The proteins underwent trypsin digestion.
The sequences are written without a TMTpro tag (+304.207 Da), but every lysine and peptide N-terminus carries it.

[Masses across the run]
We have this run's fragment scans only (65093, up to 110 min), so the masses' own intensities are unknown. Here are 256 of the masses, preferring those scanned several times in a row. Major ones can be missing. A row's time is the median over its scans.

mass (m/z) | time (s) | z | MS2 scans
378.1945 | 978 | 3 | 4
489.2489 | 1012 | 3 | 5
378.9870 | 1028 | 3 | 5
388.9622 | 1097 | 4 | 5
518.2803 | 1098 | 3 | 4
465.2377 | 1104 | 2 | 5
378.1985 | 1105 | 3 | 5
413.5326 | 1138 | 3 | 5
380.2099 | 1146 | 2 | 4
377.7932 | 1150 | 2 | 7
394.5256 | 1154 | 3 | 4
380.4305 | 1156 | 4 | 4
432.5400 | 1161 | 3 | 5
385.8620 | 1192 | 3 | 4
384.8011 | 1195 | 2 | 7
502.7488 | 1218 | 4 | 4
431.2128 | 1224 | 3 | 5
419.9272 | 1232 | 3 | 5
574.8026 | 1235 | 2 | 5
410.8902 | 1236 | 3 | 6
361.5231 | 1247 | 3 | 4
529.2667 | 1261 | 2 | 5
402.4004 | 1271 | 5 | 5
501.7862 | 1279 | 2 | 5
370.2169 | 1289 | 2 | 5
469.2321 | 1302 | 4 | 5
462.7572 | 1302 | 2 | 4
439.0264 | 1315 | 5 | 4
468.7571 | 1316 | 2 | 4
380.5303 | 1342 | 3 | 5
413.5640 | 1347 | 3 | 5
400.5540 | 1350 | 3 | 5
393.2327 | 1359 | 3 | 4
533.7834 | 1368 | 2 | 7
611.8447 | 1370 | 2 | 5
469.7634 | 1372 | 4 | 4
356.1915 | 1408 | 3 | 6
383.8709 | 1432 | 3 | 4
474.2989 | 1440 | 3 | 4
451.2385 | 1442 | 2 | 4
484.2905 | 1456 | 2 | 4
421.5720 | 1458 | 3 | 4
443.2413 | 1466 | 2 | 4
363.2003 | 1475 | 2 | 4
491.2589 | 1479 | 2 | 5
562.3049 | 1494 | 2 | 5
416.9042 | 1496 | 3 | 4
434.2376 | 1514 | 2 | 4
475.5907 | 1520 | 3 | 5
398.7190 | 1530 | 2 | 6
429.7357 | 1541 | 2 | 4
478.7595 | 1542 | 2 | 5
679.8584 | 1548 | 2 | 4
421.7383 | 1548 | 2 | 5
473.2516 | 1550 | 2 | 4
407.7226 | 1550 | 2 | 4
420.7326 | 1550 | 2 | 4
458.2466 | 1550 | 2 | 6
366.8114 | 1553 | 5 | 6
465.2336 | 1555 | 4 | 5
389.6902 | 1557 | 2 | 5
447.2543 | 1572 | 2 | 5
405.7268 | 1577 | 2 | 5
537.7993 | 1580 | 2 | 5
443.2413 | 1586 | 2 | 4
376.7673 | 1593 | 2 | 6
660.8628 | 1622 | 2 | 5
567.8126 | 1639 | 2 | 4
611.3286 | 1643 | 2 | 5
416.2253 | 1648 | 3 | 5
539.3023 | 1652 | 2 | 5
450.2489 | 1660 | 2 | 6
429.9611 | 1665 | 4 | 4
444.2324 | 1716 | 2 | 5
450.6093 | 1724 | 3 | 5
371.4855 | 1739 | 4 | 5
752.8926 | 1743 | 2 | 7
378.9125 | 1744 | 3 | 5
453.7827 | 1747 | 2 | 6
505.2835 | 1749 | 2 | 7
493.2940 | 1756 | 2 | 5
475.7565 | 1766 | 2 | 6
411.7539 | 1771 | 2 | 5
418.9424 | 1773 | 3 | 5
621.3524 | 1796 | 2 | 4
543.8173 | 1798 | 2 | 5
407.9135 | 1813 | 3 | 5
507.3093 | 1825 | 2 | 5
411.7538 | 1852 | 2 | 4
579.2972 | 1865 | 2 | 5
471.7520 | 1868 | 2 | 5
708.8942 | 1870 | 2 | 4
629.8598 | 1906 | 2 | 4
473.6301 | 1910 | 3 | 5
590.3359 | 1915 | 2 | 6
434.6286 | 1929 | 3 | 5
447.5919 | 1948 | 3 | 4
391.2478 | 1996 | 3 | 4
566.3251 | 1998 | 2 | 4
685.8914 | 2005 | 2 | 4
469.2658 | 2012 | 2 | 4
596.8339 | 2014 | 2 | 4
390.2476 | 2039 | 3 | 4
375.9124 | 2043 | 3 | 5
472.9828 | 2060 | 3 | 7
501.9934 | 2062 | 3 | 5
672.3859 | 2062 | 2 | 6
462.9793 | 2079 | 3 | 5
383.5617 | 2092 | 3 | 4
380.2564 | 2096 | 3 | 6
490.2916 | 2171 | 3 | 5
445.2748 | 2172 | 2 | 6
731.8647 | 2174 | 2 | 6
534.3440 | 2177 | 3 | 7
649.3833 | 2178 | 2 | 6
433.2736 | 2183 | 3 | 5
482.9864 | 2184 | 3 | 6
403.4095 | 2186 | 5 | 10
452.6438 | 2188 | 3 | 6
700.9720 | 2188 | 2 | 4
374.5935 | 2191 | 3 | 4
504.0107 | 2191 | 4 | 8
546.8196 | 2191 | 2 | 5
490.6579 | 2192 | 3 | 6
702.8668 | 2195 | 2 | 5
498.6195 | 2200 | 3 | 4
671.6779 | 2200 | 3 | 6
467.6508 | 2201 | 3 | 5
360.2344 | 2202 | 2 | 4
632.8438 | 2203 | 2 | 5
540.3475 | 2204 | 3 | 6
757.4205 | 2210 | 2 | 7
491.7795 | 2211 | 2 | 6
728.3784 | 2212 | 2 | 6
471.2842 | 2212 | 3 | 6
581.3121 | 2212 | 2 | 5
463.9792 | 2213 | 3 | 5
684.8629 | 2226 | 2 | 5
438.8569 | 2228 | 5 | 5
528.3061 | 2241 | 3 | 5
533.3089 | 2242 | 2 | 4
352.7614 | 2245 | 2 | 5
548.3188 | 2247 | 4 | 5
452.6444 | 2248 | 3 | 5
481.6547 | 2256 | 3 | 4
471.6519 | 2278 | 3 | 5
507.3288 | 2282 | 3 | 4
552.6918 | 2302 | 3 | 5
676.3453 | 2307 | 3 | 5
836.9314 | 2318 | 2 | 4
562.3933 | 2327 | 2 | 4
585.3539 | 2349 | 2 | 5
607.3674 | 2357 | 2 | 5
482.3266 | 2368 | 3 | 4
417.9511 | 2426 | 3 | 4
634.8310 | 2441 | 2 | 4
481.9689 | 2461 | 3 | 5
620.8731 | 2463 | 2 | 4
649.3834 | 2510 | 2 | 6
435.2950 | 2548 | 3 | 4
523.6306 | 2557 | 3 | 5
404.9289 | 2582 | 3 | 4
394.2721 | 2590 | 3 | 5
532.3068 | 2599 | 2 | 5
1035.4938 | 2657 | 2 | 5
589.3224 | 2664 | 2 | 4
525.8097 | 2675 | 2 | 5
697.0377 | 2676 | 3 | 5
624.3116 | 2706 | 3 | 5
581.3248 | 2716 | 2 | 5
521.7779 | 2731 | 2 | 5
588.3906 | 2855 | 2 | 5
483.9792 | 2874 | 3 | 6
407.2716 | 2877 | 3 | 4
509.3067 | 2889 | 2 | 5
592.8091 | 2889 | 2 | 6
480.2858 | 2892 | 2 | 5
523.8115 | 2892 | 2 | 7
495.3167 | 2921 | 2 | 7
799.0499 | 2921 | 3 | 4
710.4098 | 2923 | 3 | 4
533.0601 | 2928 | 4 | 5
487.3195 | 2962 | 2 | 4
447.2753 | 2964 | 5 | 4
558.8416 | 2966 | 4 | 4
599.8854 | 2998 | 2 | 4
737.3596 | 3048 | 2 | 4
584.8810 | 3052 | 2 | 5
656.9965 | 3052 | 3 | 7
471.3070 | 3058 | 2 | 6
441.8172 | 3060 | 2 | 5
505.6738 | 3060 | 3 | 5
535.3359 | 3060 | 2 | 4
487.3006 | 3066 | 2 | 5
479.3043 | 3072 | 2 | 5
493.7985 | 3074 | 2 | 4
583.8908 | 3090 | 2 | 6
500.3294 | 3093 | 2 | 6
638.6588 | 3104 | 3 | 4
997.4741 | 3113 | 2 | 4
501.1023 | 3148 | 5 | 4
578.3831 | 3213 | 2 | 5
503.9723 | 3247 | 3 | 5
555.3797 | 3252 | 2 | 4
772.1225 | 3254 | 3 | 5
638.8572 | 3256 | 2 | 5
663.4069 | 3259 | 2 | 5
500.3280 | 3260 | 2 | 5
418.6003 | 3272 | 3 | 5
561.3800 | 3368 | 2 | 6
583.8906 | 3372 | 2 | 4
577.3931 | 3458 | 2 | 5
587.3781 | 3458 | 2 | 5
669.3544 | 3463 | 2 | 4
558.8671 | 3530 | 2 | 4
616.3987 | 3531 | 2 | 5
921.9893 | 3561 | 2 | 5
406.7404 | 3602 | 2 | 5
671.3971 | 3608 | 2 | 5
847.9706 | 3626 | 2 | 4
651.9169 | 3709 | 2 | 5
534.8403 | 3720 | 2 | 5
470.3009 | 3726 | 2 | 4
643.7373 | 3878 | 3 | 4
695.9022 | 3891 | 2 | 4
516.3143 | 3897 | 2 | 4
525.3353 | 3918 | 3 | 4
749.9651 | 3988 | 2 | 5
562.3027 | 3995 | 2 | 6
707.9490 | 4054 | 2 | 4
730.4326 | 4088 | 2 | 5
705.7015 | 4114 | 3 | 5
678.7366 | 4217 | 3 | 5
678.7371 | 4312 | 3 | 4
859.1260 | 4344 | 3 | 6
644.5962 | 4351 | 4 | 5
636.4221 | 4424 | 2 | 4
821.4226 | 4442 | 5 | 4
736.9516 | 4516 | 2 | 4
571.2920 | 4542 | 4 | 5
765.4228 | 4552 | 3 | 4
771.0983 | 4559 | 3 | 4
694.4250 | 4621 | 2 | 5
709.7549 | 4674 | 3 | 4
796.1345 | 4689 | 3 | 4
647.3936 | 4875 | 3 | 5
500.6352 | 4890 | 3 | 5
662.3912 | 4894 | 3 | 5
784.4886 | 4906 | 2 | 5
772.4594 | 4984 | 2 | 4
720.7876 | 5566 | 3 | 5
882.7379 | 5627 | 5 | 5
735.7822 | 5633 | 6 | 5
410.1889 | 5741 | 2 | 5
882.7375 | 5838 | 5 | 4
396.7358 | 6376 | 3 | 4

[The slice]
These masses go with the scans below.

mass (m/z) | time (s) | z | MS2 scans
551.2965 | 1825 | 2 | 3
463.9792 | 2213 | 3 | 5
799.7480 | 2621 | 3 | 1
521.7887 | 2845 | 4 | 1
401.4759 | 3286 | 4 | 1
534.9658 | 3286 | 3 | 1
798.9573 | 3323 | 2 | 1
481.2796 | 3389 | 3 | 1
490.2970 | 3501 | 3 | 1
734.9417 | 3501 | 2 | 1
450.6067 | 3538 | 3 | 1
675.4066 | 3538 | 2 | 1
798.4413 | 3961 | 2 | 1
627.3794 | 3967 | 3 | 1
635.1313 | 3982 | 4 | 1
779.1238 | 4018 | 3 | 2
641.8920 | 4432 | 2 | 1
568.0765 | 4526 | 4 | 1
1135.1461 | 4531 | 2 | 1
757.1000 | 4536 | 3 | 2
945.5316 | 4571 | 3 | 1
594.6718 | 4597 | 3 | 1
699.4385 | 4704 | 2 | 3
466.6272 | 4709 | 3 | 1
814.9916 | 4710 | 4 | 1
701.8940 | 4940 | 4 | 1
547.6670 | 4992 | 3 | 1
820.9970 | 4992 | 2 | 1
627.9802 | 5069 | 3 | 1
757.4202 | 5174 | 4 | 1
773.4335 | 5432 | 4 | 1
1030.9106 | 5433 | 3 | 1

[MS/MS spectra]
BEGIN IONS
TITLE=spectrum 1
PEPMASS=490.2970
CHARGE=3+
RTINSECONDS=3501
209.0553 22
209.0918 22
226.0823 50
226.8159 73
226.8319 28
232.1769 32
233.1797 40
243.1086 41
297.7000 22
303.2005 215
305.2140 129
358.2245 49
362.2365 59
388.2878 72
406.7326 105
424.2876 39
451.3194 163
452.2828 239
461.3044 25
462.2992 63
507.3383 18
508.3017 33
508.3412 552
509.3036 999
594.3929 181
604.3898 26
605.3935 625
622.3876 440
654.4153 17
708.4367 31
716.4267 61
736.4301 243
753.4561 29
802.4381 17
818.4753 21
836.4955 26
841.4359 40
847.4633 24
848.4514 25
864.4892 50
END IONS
Ranked matches:
- FGINQPGK - 99%
Annotation: 509.3036 is b2; 605.3935 is y3; 508.3412 is y2; 622.3876 is b3; 736.4301 is b4; 452.2828 is b1; 303.2005 is y3++; 594.3929 is a3; 451.3194 is y1; 305.2140 is tag ion; 716.4267 is y4-NH3; 864.4892 is b5; 243.1086 is internal-NQ; 424.2876 is a1; 708.4367 is a4; 836.4955 is a5; 847.4633 is b5-NH3

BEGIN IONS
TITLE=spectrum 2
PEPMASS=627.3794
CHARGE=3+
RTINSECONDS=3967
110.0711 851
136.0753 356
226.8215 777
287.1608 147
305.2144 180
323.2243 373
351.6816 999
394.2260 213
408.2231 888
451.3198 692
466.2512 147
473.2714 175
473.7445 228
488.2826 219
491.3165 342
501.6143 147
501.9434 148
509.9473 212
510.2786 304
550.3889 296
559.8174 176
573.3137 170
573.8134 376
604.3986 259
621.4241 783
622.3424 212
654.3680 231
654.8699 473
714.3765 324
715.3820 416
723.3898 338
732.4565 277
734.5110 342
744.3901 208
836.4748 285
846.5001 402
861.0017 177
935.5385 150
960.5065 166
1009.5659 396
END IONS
Ranked matches:
- SVLQNYHIAVK - 99%
Annotation: 110.0711 is imm H; 621.4241 is y3; 451.3198 is y1; 846.5001 is b5; 1009.5659 is b6; 573.8134 is b7++; 136.0753 is imm Y; 734.5110 is y4; 491.3165 is b2; 550.3889 is y2; 732.4565 is b4; 604.3986 is b3; 305.2144 is tag ion

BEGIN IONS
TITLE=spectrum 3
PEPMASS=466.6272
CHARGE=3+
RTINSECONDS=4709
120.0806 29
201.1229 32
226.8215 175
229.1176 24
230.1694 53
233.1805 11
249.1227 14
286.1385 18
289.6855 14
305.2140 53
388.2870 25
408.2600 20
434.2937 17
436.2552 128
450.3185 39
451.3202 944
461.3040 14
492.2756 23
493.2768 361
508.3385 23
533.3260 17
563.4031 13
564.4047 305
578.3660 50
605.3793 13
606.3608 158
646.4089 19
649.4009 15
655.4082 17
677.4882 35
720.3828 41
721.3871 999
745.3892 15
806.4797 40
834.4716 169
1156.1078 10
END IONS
Ranked matches:
- MGIDLIK - 99%
Annotation: 721.3871 is b4; 451.3202 is y1; 493.2768 is b2; 564.4047 is y2; 834.4716 is b5; 606.3608 is b3; 436.2552 is b1; 305.2140 is tag ion; 578.3660 is a3; 806.4797 is a5; 677.4882 is y3; 201.1229 is internal-ID-CO; 229.1176 is internal-ID; 408.2600 is a1; 286.1385 is internal-GID; 434.2937 is y1-NH3

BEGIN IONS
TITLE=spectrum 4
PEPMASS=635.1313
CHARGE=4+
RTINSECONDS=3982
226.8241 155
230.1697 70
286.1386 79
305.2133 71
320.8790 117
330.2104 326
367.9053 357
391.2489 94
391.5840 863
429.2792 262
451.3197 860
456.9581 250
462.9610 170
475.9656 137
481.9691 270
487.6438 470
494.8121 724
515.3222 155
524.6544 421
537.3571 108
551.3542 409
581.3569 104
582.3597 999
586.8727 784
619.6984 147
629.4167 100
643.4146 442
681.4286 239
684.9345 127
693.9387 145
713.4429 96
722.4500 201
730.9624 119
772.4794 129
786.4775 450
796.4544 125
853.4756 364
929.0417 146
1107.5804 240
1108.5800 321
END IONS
Ranked matches:
- GKGHLALTGQLGDVMK - 99%
Annotation: 582.3597 is y2; 391.5840 is b6+++; 451.3197 is y1; 586.8727 is b6++; 494.8121 is b4++; 786.4775 is b10++; 643.4146 is b7++; 524.6544 is b10+++; 551.3542 is b5++; 853.4756 is y5; 367.9053 is b5+++; 330.2104 is b4+++; 481.9691 is b9+++; 429.2792 is b7+++; 681.4286 is y3; 722.4500 is b9++; 462.9610 is b8+++; 619.6984 is b13+++; 929.0417 is b13++; 693.9387 is b8++; 684.9345 is b8-H2O++; 796.4544 is y4; 581.3569 is b12+++; 713.4429 is b9-H2O++; 286.1386 is internal-LGD; 305.2133 is tag ion

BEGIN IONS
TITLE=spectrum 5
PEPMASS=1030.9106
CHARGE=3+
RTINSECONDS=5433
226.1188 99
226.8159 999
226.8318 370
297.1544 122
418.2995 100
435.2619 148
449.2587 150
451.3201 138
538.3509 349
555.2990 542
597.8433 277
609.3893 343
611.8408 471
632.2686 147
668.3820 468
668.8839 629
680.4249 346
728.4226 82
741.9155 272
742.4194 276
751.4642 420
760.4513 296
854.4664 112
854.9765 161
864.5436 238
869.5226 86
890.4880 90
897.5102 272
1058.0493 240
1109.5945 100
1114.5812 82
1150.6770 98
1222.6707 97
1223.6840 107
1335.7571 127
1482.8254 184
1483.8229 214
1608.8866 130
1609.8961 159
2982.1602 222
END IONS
Ranked matches:
- LLNDHPDLLFPQAYGDIIAAASK - 99%
Annotation: 668.8839 is b9++ iso1; 555.2990 is b7++; 611.8408 is b8++; 668.3820 is b9++; 751.4642 is y5; 538.3509 is y2; 680.4249 is y4; 609.3893 is y3; 760.4513 is b4; 742.4194 is b10++ iso1; 741.9155 is b10++; 897.5102 is b5; 864.5436 is y6; 1483.8229 is b10 iso1; 1482.8254 is b10; 1609.8961 is y13 iso1; 449.2587 is b5++; 632.2686 is internal-PQAYGD; 451.3201 is y1; 1608.8866 is y13; 1335.7571 is b9; 297.1544 is internal-PQA; 854.4664 is b12++; 1223.6840 is b8 iso1; 1109.5945 is b7; 418.2995 is b1; 226.1188 is internal-PQ; 1222.6707 is b8

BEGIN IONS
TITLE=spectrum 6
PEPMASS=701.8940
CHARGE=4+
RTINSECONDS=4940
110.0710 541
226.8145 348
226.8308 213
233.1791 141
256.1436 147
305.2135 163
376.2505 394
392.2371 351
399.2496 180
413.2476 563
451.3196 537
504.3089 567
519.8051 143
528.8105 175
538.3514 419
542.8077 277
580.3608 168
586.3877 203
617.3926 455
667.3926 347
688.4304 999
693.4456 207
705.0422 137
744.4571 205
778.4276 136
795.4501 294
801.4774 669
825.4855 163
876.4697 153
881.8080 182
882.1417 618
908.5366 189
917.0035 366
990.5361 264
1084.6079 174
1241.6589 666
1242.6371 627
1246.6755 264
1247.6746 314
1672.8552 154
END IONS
Ranked matches:
- AQIAHFFEH(+15.99)YKDLEK - 70%
- another sequence or form - 30%
Annotation: 688.4304 is b4; 504.3089 is b2; 413.2476 is b5++; 110.0710 is imm H; 451.3196 is y1; 617.3926 is b3; 376.2505 is b1; 917.0035 is y9++; 990.5361 is y10++; 693.4456 is y3; 580.3608 is y2; 305.2135 is tag ion; 825.4855 is b5

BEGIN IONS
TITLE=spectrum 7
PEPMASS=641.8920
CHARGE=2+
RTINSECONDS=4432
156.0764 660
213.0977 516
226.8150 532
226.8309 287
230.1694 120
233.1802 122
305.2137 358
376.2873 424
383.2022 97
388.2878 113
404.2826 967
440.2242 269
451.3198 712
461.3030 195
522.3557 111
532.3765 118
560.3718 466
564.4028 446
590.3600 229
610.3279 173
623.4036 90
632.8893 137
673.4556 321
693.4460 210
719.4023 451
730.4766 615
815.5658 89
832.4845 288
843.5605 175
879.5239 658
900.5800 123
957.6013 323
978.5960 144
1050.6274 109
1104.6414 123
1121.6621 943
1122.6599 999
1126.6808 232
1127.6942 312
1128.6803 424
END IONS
Ranked matches:
- VGVIGIGGLGH - 99%
Annotation: 404.2826 is b1; 156.0764 is y1; 730.4766 is b5; 213.0977 is y2; 560.3718 is b3; 376.2873 is a1; 305.2137 is tag ion; 957.6013 is b8; 673.4556 is b4; 440.2242 is y5; 461.3030 is b2; 843.5605 is b6; 610.3279 is y7; 632.8893 is precursor-H2O++; 900.5800 is b7; 532.3765 is a3; 383.2022 is y4; 815.5658 is a6

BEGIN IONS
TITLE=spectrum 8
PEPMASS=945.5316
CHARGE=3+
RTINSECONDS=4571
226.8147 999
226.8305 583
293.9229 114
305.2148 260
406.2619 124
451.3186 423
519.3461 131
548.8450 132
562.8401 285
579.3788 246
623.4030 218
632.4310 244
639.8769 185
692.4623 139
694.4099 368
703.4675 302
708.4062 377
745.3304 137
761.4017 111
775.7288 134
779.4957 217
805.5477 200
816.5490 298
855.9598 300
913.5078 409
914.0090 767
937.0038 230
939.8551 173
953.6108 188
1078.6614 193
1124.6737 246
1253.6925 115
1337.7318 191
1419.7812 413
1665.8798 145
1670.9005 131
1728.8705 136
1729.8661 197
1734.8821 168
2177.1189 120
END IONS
Ranked matches:
- TIIALHGNPGHPEDWSLLQK - 99%
Annotation: 451.3186 is y1; 1419.7812 is y9; 708.4062 is b11++; 703.4675 is b4; 855.9598 is y12++; 816.5490 is b5; 562.8401 is b8++; 305.2148 is tag ion; 579.3788 is y2; 1124.6737 is b8; 632.4310 is b3; 805.5477 is y4; 1078.6614 is y6; 953.6108 is b6; 639.8769 is b10++; 939.8551 is precursor-NH3+++; 692.4623 is y3; 519.3461 is b2; 406.2619 is b1

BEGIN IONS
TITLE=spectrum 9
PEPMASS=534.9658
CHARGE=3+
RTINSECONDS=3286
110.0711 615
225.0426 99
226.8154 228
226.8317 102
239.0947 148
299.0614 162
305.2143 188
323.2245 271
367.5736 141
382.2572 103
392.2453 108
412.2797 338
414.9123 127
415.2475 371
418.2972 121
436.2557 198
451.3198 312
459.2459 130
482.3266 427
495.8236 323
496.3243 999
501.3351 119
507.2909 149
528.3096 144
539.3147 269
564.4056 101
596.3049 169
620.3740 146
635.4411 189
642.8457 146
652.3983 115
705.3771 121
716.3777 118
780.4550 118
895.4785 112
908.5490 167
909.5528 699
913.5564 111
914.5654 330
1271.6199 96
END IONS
Ranked matches:
- SFIQNIHHFR - 99%
Annotation: 110.0711 is imm H; 539.3147 is b2; 305.2143 is tag ion; 596.3049 is y4; 459.2459 is y3; 780.4550 is b4; 652.3983 is b3; 392.2453 is b1

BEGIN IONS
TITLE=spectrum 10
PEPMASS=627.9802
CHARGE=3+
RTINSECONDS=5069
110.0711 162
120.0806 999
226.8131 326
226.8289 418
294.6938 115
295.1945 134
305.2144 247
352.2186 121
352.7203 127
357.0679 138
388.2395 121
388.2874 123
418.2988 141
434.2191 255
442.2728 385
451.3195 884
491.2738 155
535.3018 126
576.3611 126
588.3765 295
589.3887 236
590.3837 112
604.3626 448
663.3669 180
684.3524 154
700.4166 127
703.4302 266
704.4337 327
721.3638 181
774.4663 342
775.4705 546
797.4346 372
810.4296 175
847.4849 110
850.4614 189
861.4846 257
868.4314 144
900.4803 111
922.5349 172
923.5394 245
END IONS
Ranked matches:
- HFYDFFGENVFR - 90%
Annotation: 120.0806 is imm F; 442.2728 is b1; 434.2191 is b4++; 305.2144 is tag ion; 721.3638 is y6; 110.0711 is imm H; 868.4314 is y7; 535.3018 is y4

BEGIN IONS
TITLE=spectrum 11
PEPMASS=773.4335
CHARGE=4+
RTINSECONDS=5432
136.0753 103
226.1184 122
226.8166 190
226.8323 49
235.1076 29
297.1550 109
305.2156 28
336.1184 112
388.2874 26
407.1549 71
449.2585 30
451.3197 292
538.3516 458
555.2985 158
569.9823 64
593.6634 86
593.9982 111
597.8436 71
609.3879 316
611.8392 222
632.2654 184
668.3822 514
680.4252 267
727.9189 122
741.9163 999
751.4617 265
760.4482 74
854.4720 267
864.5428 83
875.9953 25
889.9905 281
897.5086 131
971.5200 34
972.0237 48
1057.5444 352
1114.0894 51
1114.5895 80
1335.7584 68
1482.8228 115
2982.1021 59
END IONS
The same neutral mass as scan 5, in a different charge state and at about the same time. Shared peaks include scan 5's b10++, b12++, y1, y2, y3, y4, y5 and y6.
Ranked matches:
- LLNDHPDLLFPQAYGDIIAAASK - 99%
Annotation: 741.9163 is b10++; 668.3822 is b9++; 538.3516 is y2; 1057.5444 is b16++; 609.3879 is y3; 451.3197 is y1; 889.9905 is b13++; 854.4720 is b12++; 680.4252 is y4; 751.4617 is y5; 611.8392 is b8++; 632.2654 is internal-PQAYGD; 555.2985 is b7++; 897.5086 is b5; 226.1184 is internal-PQ; 1482.8228 is b10; 336.1184 is internal-YGD; 297.1550 is internal-PQA; 136.0753 is imm Y; 864.5428 is y6; 1114.5895 is b17++ iso1; 760.4482 is b4; 407.1549 is internal-AYGD; 1335.7584 is b9; 1114.0894 is b17++; 972.0237 is b14++ iso1; 971.5200 is b14++; 449.2585 is b5++; 235.1076 is internal-AY; 305.2156 is tag ion

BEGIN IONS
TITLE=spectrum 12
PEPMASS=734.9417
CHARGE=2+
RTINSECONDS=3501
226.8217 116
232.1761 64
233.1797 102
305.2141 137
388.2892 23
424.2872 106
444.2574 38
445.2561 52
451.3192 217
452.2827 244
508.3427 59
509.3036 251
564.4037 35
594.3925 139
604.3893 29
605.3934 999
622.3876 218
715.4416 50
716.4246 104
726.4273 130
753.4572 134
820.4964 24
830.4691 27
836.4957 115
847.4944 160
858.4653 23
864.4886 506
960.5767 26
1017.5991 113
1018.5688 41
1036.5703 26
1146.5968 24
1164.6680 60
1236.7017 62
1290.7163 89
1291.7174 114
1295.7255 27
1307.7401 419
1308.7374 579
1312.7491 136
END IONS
The same neutral mass as scan 1, in a different charge state and at about the same time. Shared peaks include scan 1's b1, b2, b3, b5, y1, y2 and y3.
Ranked matches:
- FGINQPGK - 99%
Annotation: 605.3934 is y3; 864.4886 is b5; 509.3036 is b2; 452.2827 is b1; 622.3876 is b3; 451.3192 is y1; 847.4944 is y5; 594.3925 is a3; 305.2141 is tag ion; 726.4273 is precursor-NH3++; 836.4957 is a5; 1017.5991 is y7; 424.2872 is a1; 716.4246 is y4-NH3; 508.3427 is y2; 715.4416 is y4-H2O; 1018.5688 is b7; 830.4691 is y5-NH3; 960.5767 is y6

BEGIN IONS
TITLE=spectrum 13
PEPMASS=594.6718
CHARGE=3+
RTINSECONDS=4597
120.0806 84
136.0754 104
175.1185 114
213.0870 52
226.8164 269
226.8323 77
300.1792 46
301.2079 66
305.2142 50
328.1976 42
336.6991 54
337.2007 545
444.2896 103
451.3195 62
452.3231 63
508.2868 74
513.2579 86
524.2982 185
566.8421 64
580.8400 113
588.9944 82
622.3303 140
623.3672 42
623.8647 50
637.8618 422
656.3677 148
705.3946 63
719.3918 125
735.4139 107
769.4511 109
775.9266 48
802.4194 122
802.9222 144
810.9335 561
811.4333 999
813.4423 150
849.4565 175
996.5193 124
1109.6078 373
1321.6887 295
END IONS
Ranked matches:
- RPDLFNLNYLGR - 99%
Annotation: 337.2007 is b3++; 637.8618 is b8++; 1109.6078 is y9; 1321.6887 is y11; 524.2982 is b6++; 849.4565 is y7; 656.3677 is b3-NH3; 622.3303 is y5; 719.3918 is b9++; 996.5193 is y8; 175.1185 is y1; 580.8400 is b7++; 769.4511 is b4-NH3; 735.4139 is y6; 136.0754 is imm Y; 120.0806 is imm F; 588.9944 is precursor-NH3+++; 508.2868 is y4; 213.0870 is internal-PD; 305.2142 is tag ion; 328.1976 is y3-NH3

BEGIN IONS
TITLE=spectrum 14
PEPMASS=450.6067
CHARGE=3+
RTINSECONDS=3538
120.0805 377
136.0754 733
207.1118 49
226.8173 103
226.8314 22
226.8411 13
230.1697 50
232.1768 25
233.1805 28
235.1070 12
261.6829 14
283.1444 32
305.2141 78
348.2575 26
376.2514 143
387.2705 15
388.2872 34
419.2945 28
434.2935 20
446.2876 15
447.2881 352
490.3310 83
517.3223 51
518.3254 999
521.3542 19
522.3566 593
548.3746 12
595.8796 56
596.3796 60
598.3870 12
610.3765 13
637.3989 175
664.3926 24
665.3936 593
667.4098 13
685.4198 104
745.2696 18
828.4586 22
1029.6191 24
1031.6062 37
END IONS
Ranked matches:
- AAAFYAK - 98%
Annotation: 518.3254 is b3; 136.0754 is imm Y; 665.3936 is b4; 522.3566 is y2; 120.0805 is imm F; 447.2881 is b2; 637.3989 is a4; 376.2514 is b1; 685.4198 is y3; 490.3310 is a3; 305.2141 is tag ion; 207.1118 is internal-YA-CO; 419.2945 is a2; 348.2575 is a1; 828.4586 is b5; 434.2935 is y1-NH3; 261.6829 is y2++; 667.4098 is y3-H2O; 235.1070 is internal-YA

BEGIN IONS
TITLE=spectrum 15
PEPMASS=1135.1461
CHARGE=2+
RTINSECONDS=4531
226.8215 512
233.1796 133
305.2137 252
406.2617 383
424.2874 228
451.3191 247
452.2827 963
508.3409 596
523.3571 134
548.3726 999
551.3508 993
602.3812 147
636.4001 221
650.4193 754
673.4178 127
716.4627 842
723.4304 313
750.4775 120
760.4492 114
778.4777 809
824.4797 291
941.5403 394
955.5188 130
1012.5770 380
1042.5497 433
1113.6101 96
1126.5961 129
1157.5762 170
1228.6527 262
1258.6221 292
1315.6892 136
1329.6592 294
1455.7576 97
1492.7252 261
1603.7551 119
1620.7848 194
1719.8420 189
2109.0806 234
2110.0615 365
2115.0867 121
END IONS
Ranked matches:
- TPVASFQGGFASVPAPK - 90%
Annotation: 548.3726 is y2; 716.4627 is y4; 406.2617 is b1; 305.2137 is tag ion; 451.3191 is y1; 602.3812 is b3; 673.4178 is b4; 760.4492 is b5
Looks chimeric with: FVVQYATDSMTSQGK, 2+, precursor 1135.60. Ions: 508.3409 is y2; 551.3508 is b2; 636.4001 is y3; 650.4193 is b3; 723.4304 is y4; 778.4777 is b4; 824.4797 is y5; 941.5403 is b5; 955.5188 is y6; 1012.5770 is b6; 1042.5497 is y7; 1157.5762 is y8; 1228.6527 is b8; 1258.6221 is y9; 1315.6892 is b9; 1329.6592 is y10; 1492.7252 is y11; 1620.7848 is y12; 1719.8420 is y13

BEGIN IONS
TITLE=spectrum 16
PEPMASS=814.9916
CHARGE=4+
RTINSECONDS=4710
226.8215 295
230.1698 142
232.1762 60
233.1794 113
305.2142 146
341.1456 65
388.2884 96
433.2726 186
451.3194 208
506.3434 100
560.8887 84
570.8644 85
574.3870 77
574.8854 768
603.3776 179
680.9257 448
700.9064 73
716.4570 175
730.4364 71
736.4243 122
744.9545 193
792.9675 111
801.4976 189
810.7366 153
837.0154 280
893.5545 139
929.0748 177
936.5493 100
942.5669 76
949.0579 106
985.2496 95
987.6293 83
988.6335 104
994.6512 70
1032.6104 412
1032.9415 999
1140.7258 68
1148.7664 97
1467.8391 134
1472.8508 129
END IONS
Ranked matches:
- QGLLKPDQLALAMEEQKK - 99%
Annotation: 574.8854 is b5++; 680.9257 is b7++; 837.0154 is b10++; 451.3194 is y1; 744.9545 is b8++; 801.4976 is b9++; 433.2726 is b1; 603.3776 is b3; 929.0748 is b12++; 716.4570 is b4; 810.7366 is precursor-NH3++++; 305.2142 is tag ion; 893.5545 is b11++; 736.4243 is y7++; 792.9675 is y8++; 949.0579 is y11++; 506.3434 is y3++; 1148.7664 is b5; 570.8644 is y4++; 700.9064 is y6++; 994.6512 is y3-NH3; 1140.7258 is y4; 341.1456 is internal-PDQ

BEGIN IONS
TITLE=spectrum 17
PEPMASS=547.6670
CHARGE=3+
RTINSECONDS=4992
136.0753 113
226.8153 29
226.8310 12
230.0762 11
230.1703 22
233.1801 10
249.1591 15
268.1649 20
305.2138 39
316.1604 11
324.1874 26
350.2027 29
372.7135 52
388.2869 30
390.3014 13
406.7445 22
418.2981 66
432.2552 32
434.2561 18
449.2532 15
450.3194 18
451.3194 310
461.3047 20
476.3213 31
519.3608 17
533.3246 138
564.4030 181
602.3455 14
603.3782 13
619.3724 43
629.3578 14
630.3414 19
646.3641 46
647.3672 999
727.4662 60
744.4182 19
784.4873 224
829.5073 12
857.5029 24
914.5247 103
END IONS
Ranked matches:
- IDNPLGYLK - 99%
Annotation: 647.3672 is b3; 451.3194 is y1; 784.4873 is y4; 564.4030 is y2; 533.3246 is b2; 136.0753 is imm Y; 914.5247 is b6; 418.2981 is b1; 727.4662 is y3; 619.3724 is a3; 305.2138 is tag ion; 857.5029 is b5; 268.1649 is internal-PLG; 744.4182 is b4; 630.3414 is b3-NH3; 629.3578 is b3-H2O; 390.3014 is a1; 829.5073 is a5; 230.0762 is internal-DN

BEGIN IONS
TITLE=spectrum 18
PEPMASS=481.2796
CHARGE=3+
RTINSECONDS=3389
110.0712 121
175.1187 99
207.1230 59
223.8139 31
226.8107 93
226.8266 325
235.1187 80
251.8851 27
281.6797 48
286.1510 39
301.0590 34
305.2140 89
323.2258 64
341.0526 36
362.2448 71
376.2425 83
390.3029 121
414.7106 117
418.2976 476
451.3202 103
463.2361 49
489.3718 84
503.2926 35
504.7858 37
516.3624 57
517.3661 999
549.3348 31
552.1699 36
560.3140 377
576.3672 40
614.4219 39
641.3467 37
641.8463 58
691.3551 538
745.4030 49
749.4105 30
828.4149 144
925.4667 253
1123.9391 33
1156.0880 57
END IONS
Ranked matches:
- LVPHMGSLQR - 99%
Annotation: 517.3661 is b2; 691.3551 is y6; 418.2976 is b1; 560.3140 is y5; 925.4667 is y8; 828.4149 is y7; 110.0712 is imm H; 390.3029 is a1; 414.7106 is y7++; 175.1187 is y1; 305.2140 is tag ion; 489.3718 is a2; 376.2425 is b4++; 235.1187 is internal-PH; 207.1230 is internal-PH-CO; 463.2361 is y8++; 286.1510 is y2-NH3; 614.4219 is b3; 504.7858 is b7-H2O++; 503.2926 is y4

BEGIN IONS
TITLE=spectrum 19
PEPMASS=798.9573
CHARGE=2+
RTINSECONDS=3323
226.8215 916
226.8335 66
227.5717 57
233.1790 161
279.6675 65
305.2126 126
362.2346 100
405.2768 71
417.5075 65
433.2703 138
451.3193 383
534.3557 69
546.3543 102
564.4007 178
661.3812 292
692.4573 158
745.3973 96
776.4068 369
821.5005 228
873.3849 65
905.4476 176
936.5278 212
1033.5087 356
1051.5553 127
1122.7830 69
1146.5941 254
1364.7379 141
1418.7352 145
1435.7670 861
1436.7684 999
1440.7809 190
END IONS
Ranked matches:
- GALDDEQLK - 99%
Annotation: 451.3193 is y1; 776.4068 is b5; 1033.5087 is b7; 661.3812 is b4; 1146.5941 is b8; 821.5005 is y4; 936.5278 is y5; 564.4007 is y2; 905.4476 is b6; 692.4573 is y3; 433.2703 is b2; 1051.5553 is y6; 305.2126 is tag ion; 546.3543 is b3; 362.2346 is b1; 405.2768 is a2

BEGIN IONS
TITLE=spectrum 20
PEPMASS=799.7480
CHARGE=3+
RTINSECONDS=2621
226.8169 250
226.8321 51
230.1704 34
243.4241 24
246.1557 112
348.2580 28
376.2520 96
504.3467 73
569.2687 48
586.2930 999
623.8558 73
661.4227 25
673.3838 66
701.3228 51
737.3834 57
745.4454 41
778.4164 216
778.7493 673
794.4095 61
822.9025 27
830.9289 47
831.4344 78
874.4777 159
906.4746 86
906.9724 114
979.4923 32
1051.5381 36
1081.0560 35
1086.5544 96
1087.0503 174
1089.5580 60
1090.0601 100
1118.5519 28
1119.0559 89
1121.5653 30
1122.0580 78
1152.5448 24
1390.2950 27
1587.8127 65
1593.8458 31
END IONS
Ranked matches:
- AM(+15.99)VDNQGDKIDPNEAR - 90%
Annotation: 586.2930 is y5; 778.4164 is precursor-CH4SO+++; 906.9724 is b11++ iso1; 246.1557 is y2; 376.2520 is b1; 906.4746 is b11++; 831.4344 is y12++ iso1; 623.8558 is y8++; 673.3838 is b4-CH4SO; 737.3834 is b4; 701.3228 is y6; 569.2687 is y5-NH3; 830.9289 is y12++; 979.4923 is b6; 348.2580 is a1; 661.4227 is internal-DKI

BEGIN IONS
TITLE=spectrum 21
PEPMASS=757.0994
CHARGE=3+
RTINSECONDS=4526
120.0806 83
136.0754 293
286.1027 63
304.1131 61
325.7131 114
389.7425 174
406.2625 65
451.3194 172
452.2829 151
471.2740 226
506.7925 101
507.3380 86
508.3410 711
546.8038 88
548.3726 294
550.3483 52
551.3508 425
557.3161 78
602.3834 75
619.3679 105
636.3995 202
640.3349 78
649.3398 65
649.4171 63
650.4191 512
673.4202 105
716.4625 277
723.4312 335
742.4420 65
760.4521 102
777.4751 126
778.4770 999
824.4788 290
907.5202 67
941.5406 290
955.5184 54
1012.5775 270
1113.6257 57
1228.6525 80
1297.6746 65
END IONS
The same neutral mass as scan 15, at another charge and at about the same time. Shared peaks include scan 15's b1, b3, b4, b5, y1, y2 and y4.
Ranked matches:
- TPVASFQGGFASVPAPK - 99%
Annotation: 548.3726 is y2; 716.4625 is y4; 451.3194 is y1; 673.4202 is b4; 760.4521 is b5; 120.0806 is imm F; 602.3834 is b3; 907.5202 is b6; 742.4420 is b5-H2O; 406.2625 is b1
Looks chimeric with: FVVQYATDSMTSQGK, 3+, precursor 757.40. Ions: 508.3410 is y2; 551.3508 is b2; 636.3995 is y3; 650.4191 is b3; 723.4312 is y4; 778.4770 is b4; 824.4788 is y5; 941.5406 is b5; 955.5184 is y6; 1012.5775 is b6; 1113.6257 is b7; 1228.6525 is b8

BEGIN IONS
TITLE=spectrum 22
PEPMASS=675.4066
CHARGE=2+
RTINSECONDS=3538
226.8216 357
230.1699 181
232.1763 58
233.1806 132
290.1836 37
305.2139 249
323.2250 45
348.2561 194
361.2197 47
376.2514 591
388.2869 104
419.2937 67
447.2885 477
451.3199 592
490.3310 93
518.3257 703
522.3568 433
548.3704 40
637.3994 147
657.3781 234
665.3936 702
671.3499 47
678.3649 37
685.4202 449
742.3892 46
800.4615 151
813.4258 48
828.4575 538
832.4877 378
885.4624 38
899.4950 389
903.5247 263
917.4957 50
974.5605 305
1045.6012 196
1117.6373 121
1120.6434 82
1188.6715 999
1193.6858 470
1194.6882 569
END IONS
The same neutral mass as scan 14, in a different charge state and at about the same time. Recurring here: scan 14's b1, b2, b3, b4, b5, y2 and y3.
Ranked matches:
- AAAFYAK - 99%
Annotation: 518.3257 is b3; 665.3936 is b4; 451.3199 is y1; 376.2514 is b1; 828.4575 is b5; 447.2885 is b2; 685.4202 is y3; 522.3568 is y2; 899.4950 is b6; 832.4877 is y4; 974.5605 is y6; 903.5247 is y5; 305.2139 is tag ion; 348.2561 is a1; 800.4615 is a5; 637.3994 is a4; 490.3310 is a3; 419.2937 is a2

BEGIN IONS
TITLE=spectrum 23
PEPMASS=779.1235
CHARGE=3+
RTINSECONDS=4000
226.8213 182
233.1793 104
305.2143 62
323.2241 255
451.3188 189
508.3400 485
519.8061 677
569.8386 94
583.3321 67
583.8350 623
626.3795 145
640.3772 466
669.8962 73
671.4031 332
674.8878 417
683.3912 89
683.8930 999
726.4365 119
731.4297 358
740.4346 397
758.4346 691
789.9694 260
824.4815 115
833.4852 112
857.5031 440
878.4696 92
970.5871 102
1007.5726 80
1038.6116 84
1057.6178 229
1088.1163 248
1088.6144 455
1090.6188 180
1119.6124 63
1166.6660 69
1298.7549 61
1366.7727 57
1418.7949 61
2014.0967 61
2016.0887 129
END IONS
Ranked matches:
- DWKQSILNYQK - 90%
Annotation: 683.8930 is b6++; 519.8061 is b3++; 583.8350 is b4++; 674.8878 is b6-H2O++; 740.4346 is b7++; 731.4297 is b7-H2O++; 451.3188 is y1; 1038.6116 is b3; 1166.6660 is b4; 1366.7727 is b6

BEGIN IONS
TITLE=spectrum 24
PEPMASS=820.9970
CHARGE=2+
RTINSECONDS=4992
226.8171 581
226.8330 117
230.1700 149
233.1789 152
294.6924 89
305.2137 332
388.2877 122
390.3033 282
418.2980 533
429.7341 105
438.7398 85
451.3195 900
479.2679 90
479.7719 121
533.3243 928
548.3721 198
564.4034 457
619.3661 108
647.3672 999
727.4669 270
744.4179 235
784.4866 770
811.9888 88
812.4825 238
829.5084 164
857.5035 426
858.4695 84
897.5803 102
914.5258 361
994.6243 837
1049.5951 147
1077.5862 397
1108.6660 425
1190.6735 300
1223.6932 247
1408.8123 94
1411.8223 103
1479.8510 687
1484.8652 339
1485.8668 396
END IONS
Same neutral mass as scan 17, at another charge and at about the same time. The peaks in common include that scan's b3, b4, b5, b6, y1, y2, y3 and y4.
Ranked matches:
- IDNPLGYLK - 99%
Annotation: 647.3672 is b3; 533.3243 is b2; 451.3195 is y1; 994.6243 is y6; 784.4866 is y4; 418.2980 is b1; 564.4034 is y2; 857.5035 is b5; 1108.6660 is y7; 1077.5862 is b7; 914.5258 is b6; 305.2137 is tag ion; 1190.6735 is b8; 390.3033 is a1; 727.4669 is y3; 1223.6932 is y8; 812.4825 is precursor-NH3++; 744.4179 is b4; 829.5084 is a5; 1049.5951 is a7; 619.3661 is a3; 811.9888 is precursor-H2O++

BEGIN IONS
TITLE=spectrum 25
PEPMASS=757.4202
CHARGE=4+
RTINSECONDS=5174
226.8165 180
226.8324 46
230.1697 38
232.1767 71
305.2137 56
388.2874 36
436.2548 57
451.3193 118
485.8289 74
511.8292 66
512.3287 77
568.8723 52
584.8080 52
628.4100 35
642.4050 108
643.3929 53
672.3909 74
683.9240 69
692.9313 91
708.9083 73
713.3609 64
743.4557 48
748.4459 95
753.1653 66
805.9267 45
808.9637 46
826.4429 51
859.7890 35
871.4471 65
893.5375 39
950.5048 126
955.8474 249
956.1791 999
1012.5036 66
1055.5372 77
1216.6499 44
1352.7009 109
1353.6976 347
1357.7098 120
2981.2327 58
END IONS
Ranked matches:
- MYNIADRLETVMWESKK - 99%
Annotation: 451.3193 is y1; 485.8289 is y3++; 672.3909 is y11+++; 708.9083 is y6++; 753.1653 is precursor-NH3++++; 1012.5036 is b6; 871.4471 is b12++; 713.3609 is b3; 436.2548 is b1; 305.2137 is tag ion; 643.3929 is y5++; 584.8080 is b7++; 826.4429 is b4; 808.9637 is y8++; 805.9267 is b11++

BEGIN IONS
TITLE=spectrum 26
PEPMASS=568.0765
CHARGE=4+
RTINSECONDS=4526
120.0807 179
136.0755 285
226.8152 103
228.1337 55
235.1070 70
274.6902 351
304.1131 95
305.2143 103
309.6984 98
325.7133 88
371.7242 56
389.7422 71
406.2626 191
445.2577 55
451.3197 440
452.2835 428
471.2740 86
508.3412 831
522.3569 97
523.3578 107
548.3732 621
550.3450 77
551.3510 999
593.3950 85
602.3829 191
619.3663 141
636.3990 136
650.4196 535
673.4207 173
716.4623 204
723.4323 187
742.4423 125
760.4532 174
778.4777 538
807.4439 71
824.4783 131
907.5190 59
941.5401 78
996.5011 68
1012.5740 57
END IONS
The same neutral mass as scan 21, at another charge and at about the same time. Shared peaks include scan 21's b1, b3, b4, b5, b6, y1, y2 and y4.
Ranked matches:
- TPVASFQGGFASVPAPK - 99%
Annotation: 548.3732 is y2; 451.3197 is y1; 274.6902 is y2++; 716.4623 is y4; 602.3829 is b3; 406.2626 is b1; 120.0807 is imm F; 760.4532 is b5; 673.4207 is b4; 742.4423 is b5-H2O; 305.2143 is tag ion; 907.5190 is b6
Looks chimeric with: FVVQYATDSMTSQGK, 4+, precursor 568.30. Ions: 508.3412 is y2; 551.3510 is b2; 636.3990 is y3; 650.4196 is b3; 723.4323 is y4; 778.4777 is b4; 824.4783 is y5; 941.5401 is b5; 1012.5740 is b6

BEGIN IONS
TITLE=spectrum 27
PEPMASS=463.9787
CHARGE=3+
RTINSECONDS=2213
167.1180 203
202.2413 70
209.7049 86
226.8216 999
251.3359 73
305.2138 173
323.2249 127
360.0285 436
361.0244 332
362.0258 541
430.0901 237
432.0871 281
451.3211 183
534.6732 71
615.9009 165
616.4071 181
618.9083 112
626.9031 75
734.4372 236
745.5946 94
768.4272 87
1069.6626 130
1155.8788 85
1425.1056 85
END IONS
Ranked matches: unknown

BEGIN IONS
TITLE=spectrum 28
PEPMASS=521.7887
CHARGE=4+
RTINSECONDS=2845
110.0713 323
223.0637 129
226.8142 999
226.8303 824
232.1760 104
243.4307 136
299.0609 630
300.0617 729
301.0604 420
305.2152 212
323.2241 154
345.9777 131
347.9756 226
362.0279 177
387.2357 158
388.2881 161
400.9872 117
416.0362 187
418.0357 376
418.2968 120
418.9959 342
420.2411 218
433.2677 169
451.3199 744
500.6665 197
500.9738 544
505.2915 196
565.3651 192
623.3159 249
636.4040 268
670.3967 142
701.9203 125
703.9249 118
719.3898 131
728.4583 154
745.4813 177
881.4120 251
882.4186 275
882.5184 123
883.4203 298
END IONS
Ranked matches: no reliable match

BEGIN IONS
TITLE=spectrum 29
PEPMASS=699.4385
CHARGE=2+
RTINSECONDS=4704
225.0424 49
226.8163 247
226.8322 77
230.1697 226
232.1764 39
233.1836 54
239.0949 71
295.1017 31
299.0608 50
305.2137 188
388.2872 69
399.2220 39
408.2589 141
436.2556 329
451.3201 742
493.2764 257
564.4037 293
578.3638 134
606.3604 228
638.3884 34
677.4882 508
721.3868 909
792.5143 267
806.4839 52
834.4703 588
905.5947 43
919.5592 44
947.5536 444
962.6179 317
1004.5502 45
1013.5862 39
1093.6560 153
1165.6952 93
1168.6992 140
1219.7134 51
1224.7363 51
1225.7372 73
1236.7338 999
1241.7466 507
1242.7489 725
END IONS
The same neutral mass as scan 3, in a different charge state and at about the same time. Recurring here: that scan's b1, b2, b3, b4, b5, y1, y2 and y3.
Ranked matches:
- MGIDLIK - 99%
Annotation: 721.3868 is b4; 451.3201 is y1; 834.4703 is b5; 677.4882 is y3; 947.5536 is b6; 436.2556 is b1; 962.6179 is y6; 564.4037 is y2; 792.5143 is y4; 493.2764 is b2; 606.3604 is b3; 305.2137 is tag ion; 408.2589 is a1; 578.3638 is a3; 919.5592 is a6; 905.5947 is y5; 399.2220 is internal-GIDL

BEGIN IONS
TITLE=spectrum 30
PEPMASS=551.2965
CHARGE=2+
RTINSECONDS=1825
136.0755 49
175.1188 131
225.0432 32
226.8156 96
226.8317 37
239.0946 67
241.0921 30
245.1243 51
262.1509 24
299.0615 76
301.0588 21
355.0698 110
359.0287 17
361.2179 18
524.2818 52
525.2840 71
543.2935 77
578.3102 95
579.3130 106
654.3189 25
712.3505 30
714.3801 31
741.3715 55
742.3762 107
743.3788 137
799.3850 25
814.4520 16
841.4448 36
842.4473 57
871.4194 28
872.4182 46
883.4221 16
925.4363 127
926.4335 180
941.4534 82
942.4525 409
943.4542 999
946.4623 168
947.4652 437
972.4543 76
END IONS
Ranked matches:
- SGEYVSR - 90%
Annotation: 175.1188 is y1; 578.3102 is b3; 741.3715 is b4; 524.2818 is y4; 245.1243 is y2-NH3; 136.0755 is imm Y; 262.1509 is y2; 361.2179 is y3

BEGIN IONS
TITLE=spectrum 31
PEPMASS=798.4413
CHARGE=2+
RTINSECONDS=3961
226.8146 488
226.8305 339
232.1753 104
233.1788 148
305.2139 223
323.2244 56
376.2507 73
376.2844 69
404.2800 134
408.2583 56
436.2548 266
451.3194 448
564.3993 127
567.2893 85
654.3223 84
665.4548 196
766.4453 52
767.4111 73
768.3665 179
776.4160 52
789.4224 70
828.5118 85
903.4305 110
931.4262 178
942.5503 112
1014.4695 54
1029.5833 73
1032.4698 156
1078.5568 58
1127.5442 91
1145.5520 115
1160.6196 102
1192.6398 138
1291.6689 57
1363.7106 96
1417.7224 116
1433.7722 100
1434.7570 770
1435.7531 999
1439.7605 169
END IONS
Ranked matches:
- MMSNYTLK - 99%
Annotation: 451.3194 is y1; 436.2548 is b1; 305.2139 is tag ion; 665.4548 is y3; 768.3665 is b4; 931.4262 is b5; 1032.4698 is b6; 564.3993 is y2; 1145.5520 is b7; 942.5503 is y5; 903.4305 is a5; 1160.6196 is y7; 1127.5442 is b7-H2O; 828.5118 is y4; 567.2893 is b2; 654.3223 is b3; 1029.5833 is y6; 789.4224 is precursor-H2O++; 408.2583 is a1; 1014.4695 is b6-H2O

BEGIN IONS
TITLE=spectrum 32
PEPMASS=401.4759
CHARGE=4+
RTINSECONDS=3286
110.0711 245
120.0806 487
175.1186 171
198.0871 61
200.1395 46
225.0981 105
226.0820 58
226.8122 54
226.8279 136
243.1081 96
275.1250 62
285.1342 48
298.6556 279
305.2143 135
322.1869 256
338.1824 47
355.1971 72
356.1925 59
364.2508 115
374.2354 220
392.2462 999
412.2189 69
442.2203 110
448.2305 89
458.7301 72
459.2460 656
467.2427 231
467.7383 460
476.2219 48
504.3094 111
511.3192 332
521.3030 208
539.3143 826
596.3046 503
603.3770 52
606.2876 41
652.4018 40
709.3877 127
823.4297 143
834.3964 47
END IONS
Same neutral mass as scan 9, at another charge and at about the same time. The peaks in common include scan 9's b1, b2, b3, y3 and y4.
Ranked matches:
- SFIQNIHHFR - 99%
Annotation: 392.2462 is b1; 539.3143 is b2; 459.2460 is y3; 596.3046 is y4; 120.0806 is imm F; 467.7383 is y7-NH3++; 511.3192 is a2; 298.6556 is y4++; 322.1869 is y2; 110.0711 is imm H; 521.3030 is b2-H2O; 175.1186 is y1; 823.4297 is y6; 305.2143 is tag ion; 709.3877 is y5; 364.2508 is a1; 442.2203 is y3-NH3; 243.1081 is internal-QN; 355.1971 is y5++; 412.2189 is y6++; 275.1250 is internal-HH; 356.1925 is internal-IQN; 285.1342 is internal-HF; 652.4018 is b3

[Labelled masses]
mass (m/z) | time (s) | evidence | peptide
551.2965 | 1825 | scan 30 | SGEYVSR
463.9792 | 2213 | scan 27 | no label
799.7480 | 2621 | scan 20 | AM(+15.99)VDNQGDKIDPNEAR
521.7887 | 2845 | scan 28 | no label
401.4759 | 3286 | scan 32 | SFIQNIHHFR
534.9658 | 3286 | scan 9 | SFIQNIHHFR
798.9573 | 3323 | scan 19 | GALDDEQLK
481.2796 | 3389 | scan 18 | LVPHMGSLQR
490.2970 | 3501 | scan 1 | FGINQPGK
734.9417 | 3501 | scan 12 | FGINQPGK
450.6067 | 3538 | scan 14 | AAAFYAK
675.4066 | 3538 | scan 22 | AAAFYAK
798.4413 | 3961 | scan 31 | MMSNYTLK
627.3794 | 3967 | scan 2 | SVLQNYHIAVK
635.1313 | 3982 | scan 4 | GKGHLALTGQLGDVMK
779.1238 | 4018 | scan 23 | DWKQSILNYQK
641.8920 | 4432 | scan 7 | VGVIGIGGLGH
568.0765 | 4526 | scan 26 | TPVASFQGGFASVPAPK
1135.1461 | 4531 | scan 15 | TPVASFQGGFASVPAPK
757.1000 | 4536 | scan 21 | TPVASFQGGFASVPAPK
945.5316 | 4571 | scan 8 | TIIALHGNPGHPEDWSLLQK
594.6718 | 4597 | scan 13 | RPDLFNLNYLGR
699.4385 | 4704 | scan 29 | MGIDLIK
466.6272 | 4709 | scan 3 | MGIDLIK
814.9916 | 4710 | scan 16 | QGLLKPDQLALAMEEQKK
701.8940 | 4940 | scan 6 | AQIAHFFEH(+15.99)YKDLEK (uncertain)
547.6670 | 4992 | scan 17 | IDNPLGYLK
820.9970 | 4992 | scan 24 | IDNPLGYLK
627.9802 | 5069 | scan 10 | HFYDFFGENVFR
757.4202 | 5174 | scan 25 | MYNIADRLETVMWESKK
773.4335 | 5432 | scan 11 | LLNDHPDLLFPQAYGDIIAAASK
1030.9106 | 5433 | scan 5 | LLNDHPDLLFPQAYGDIIAAASK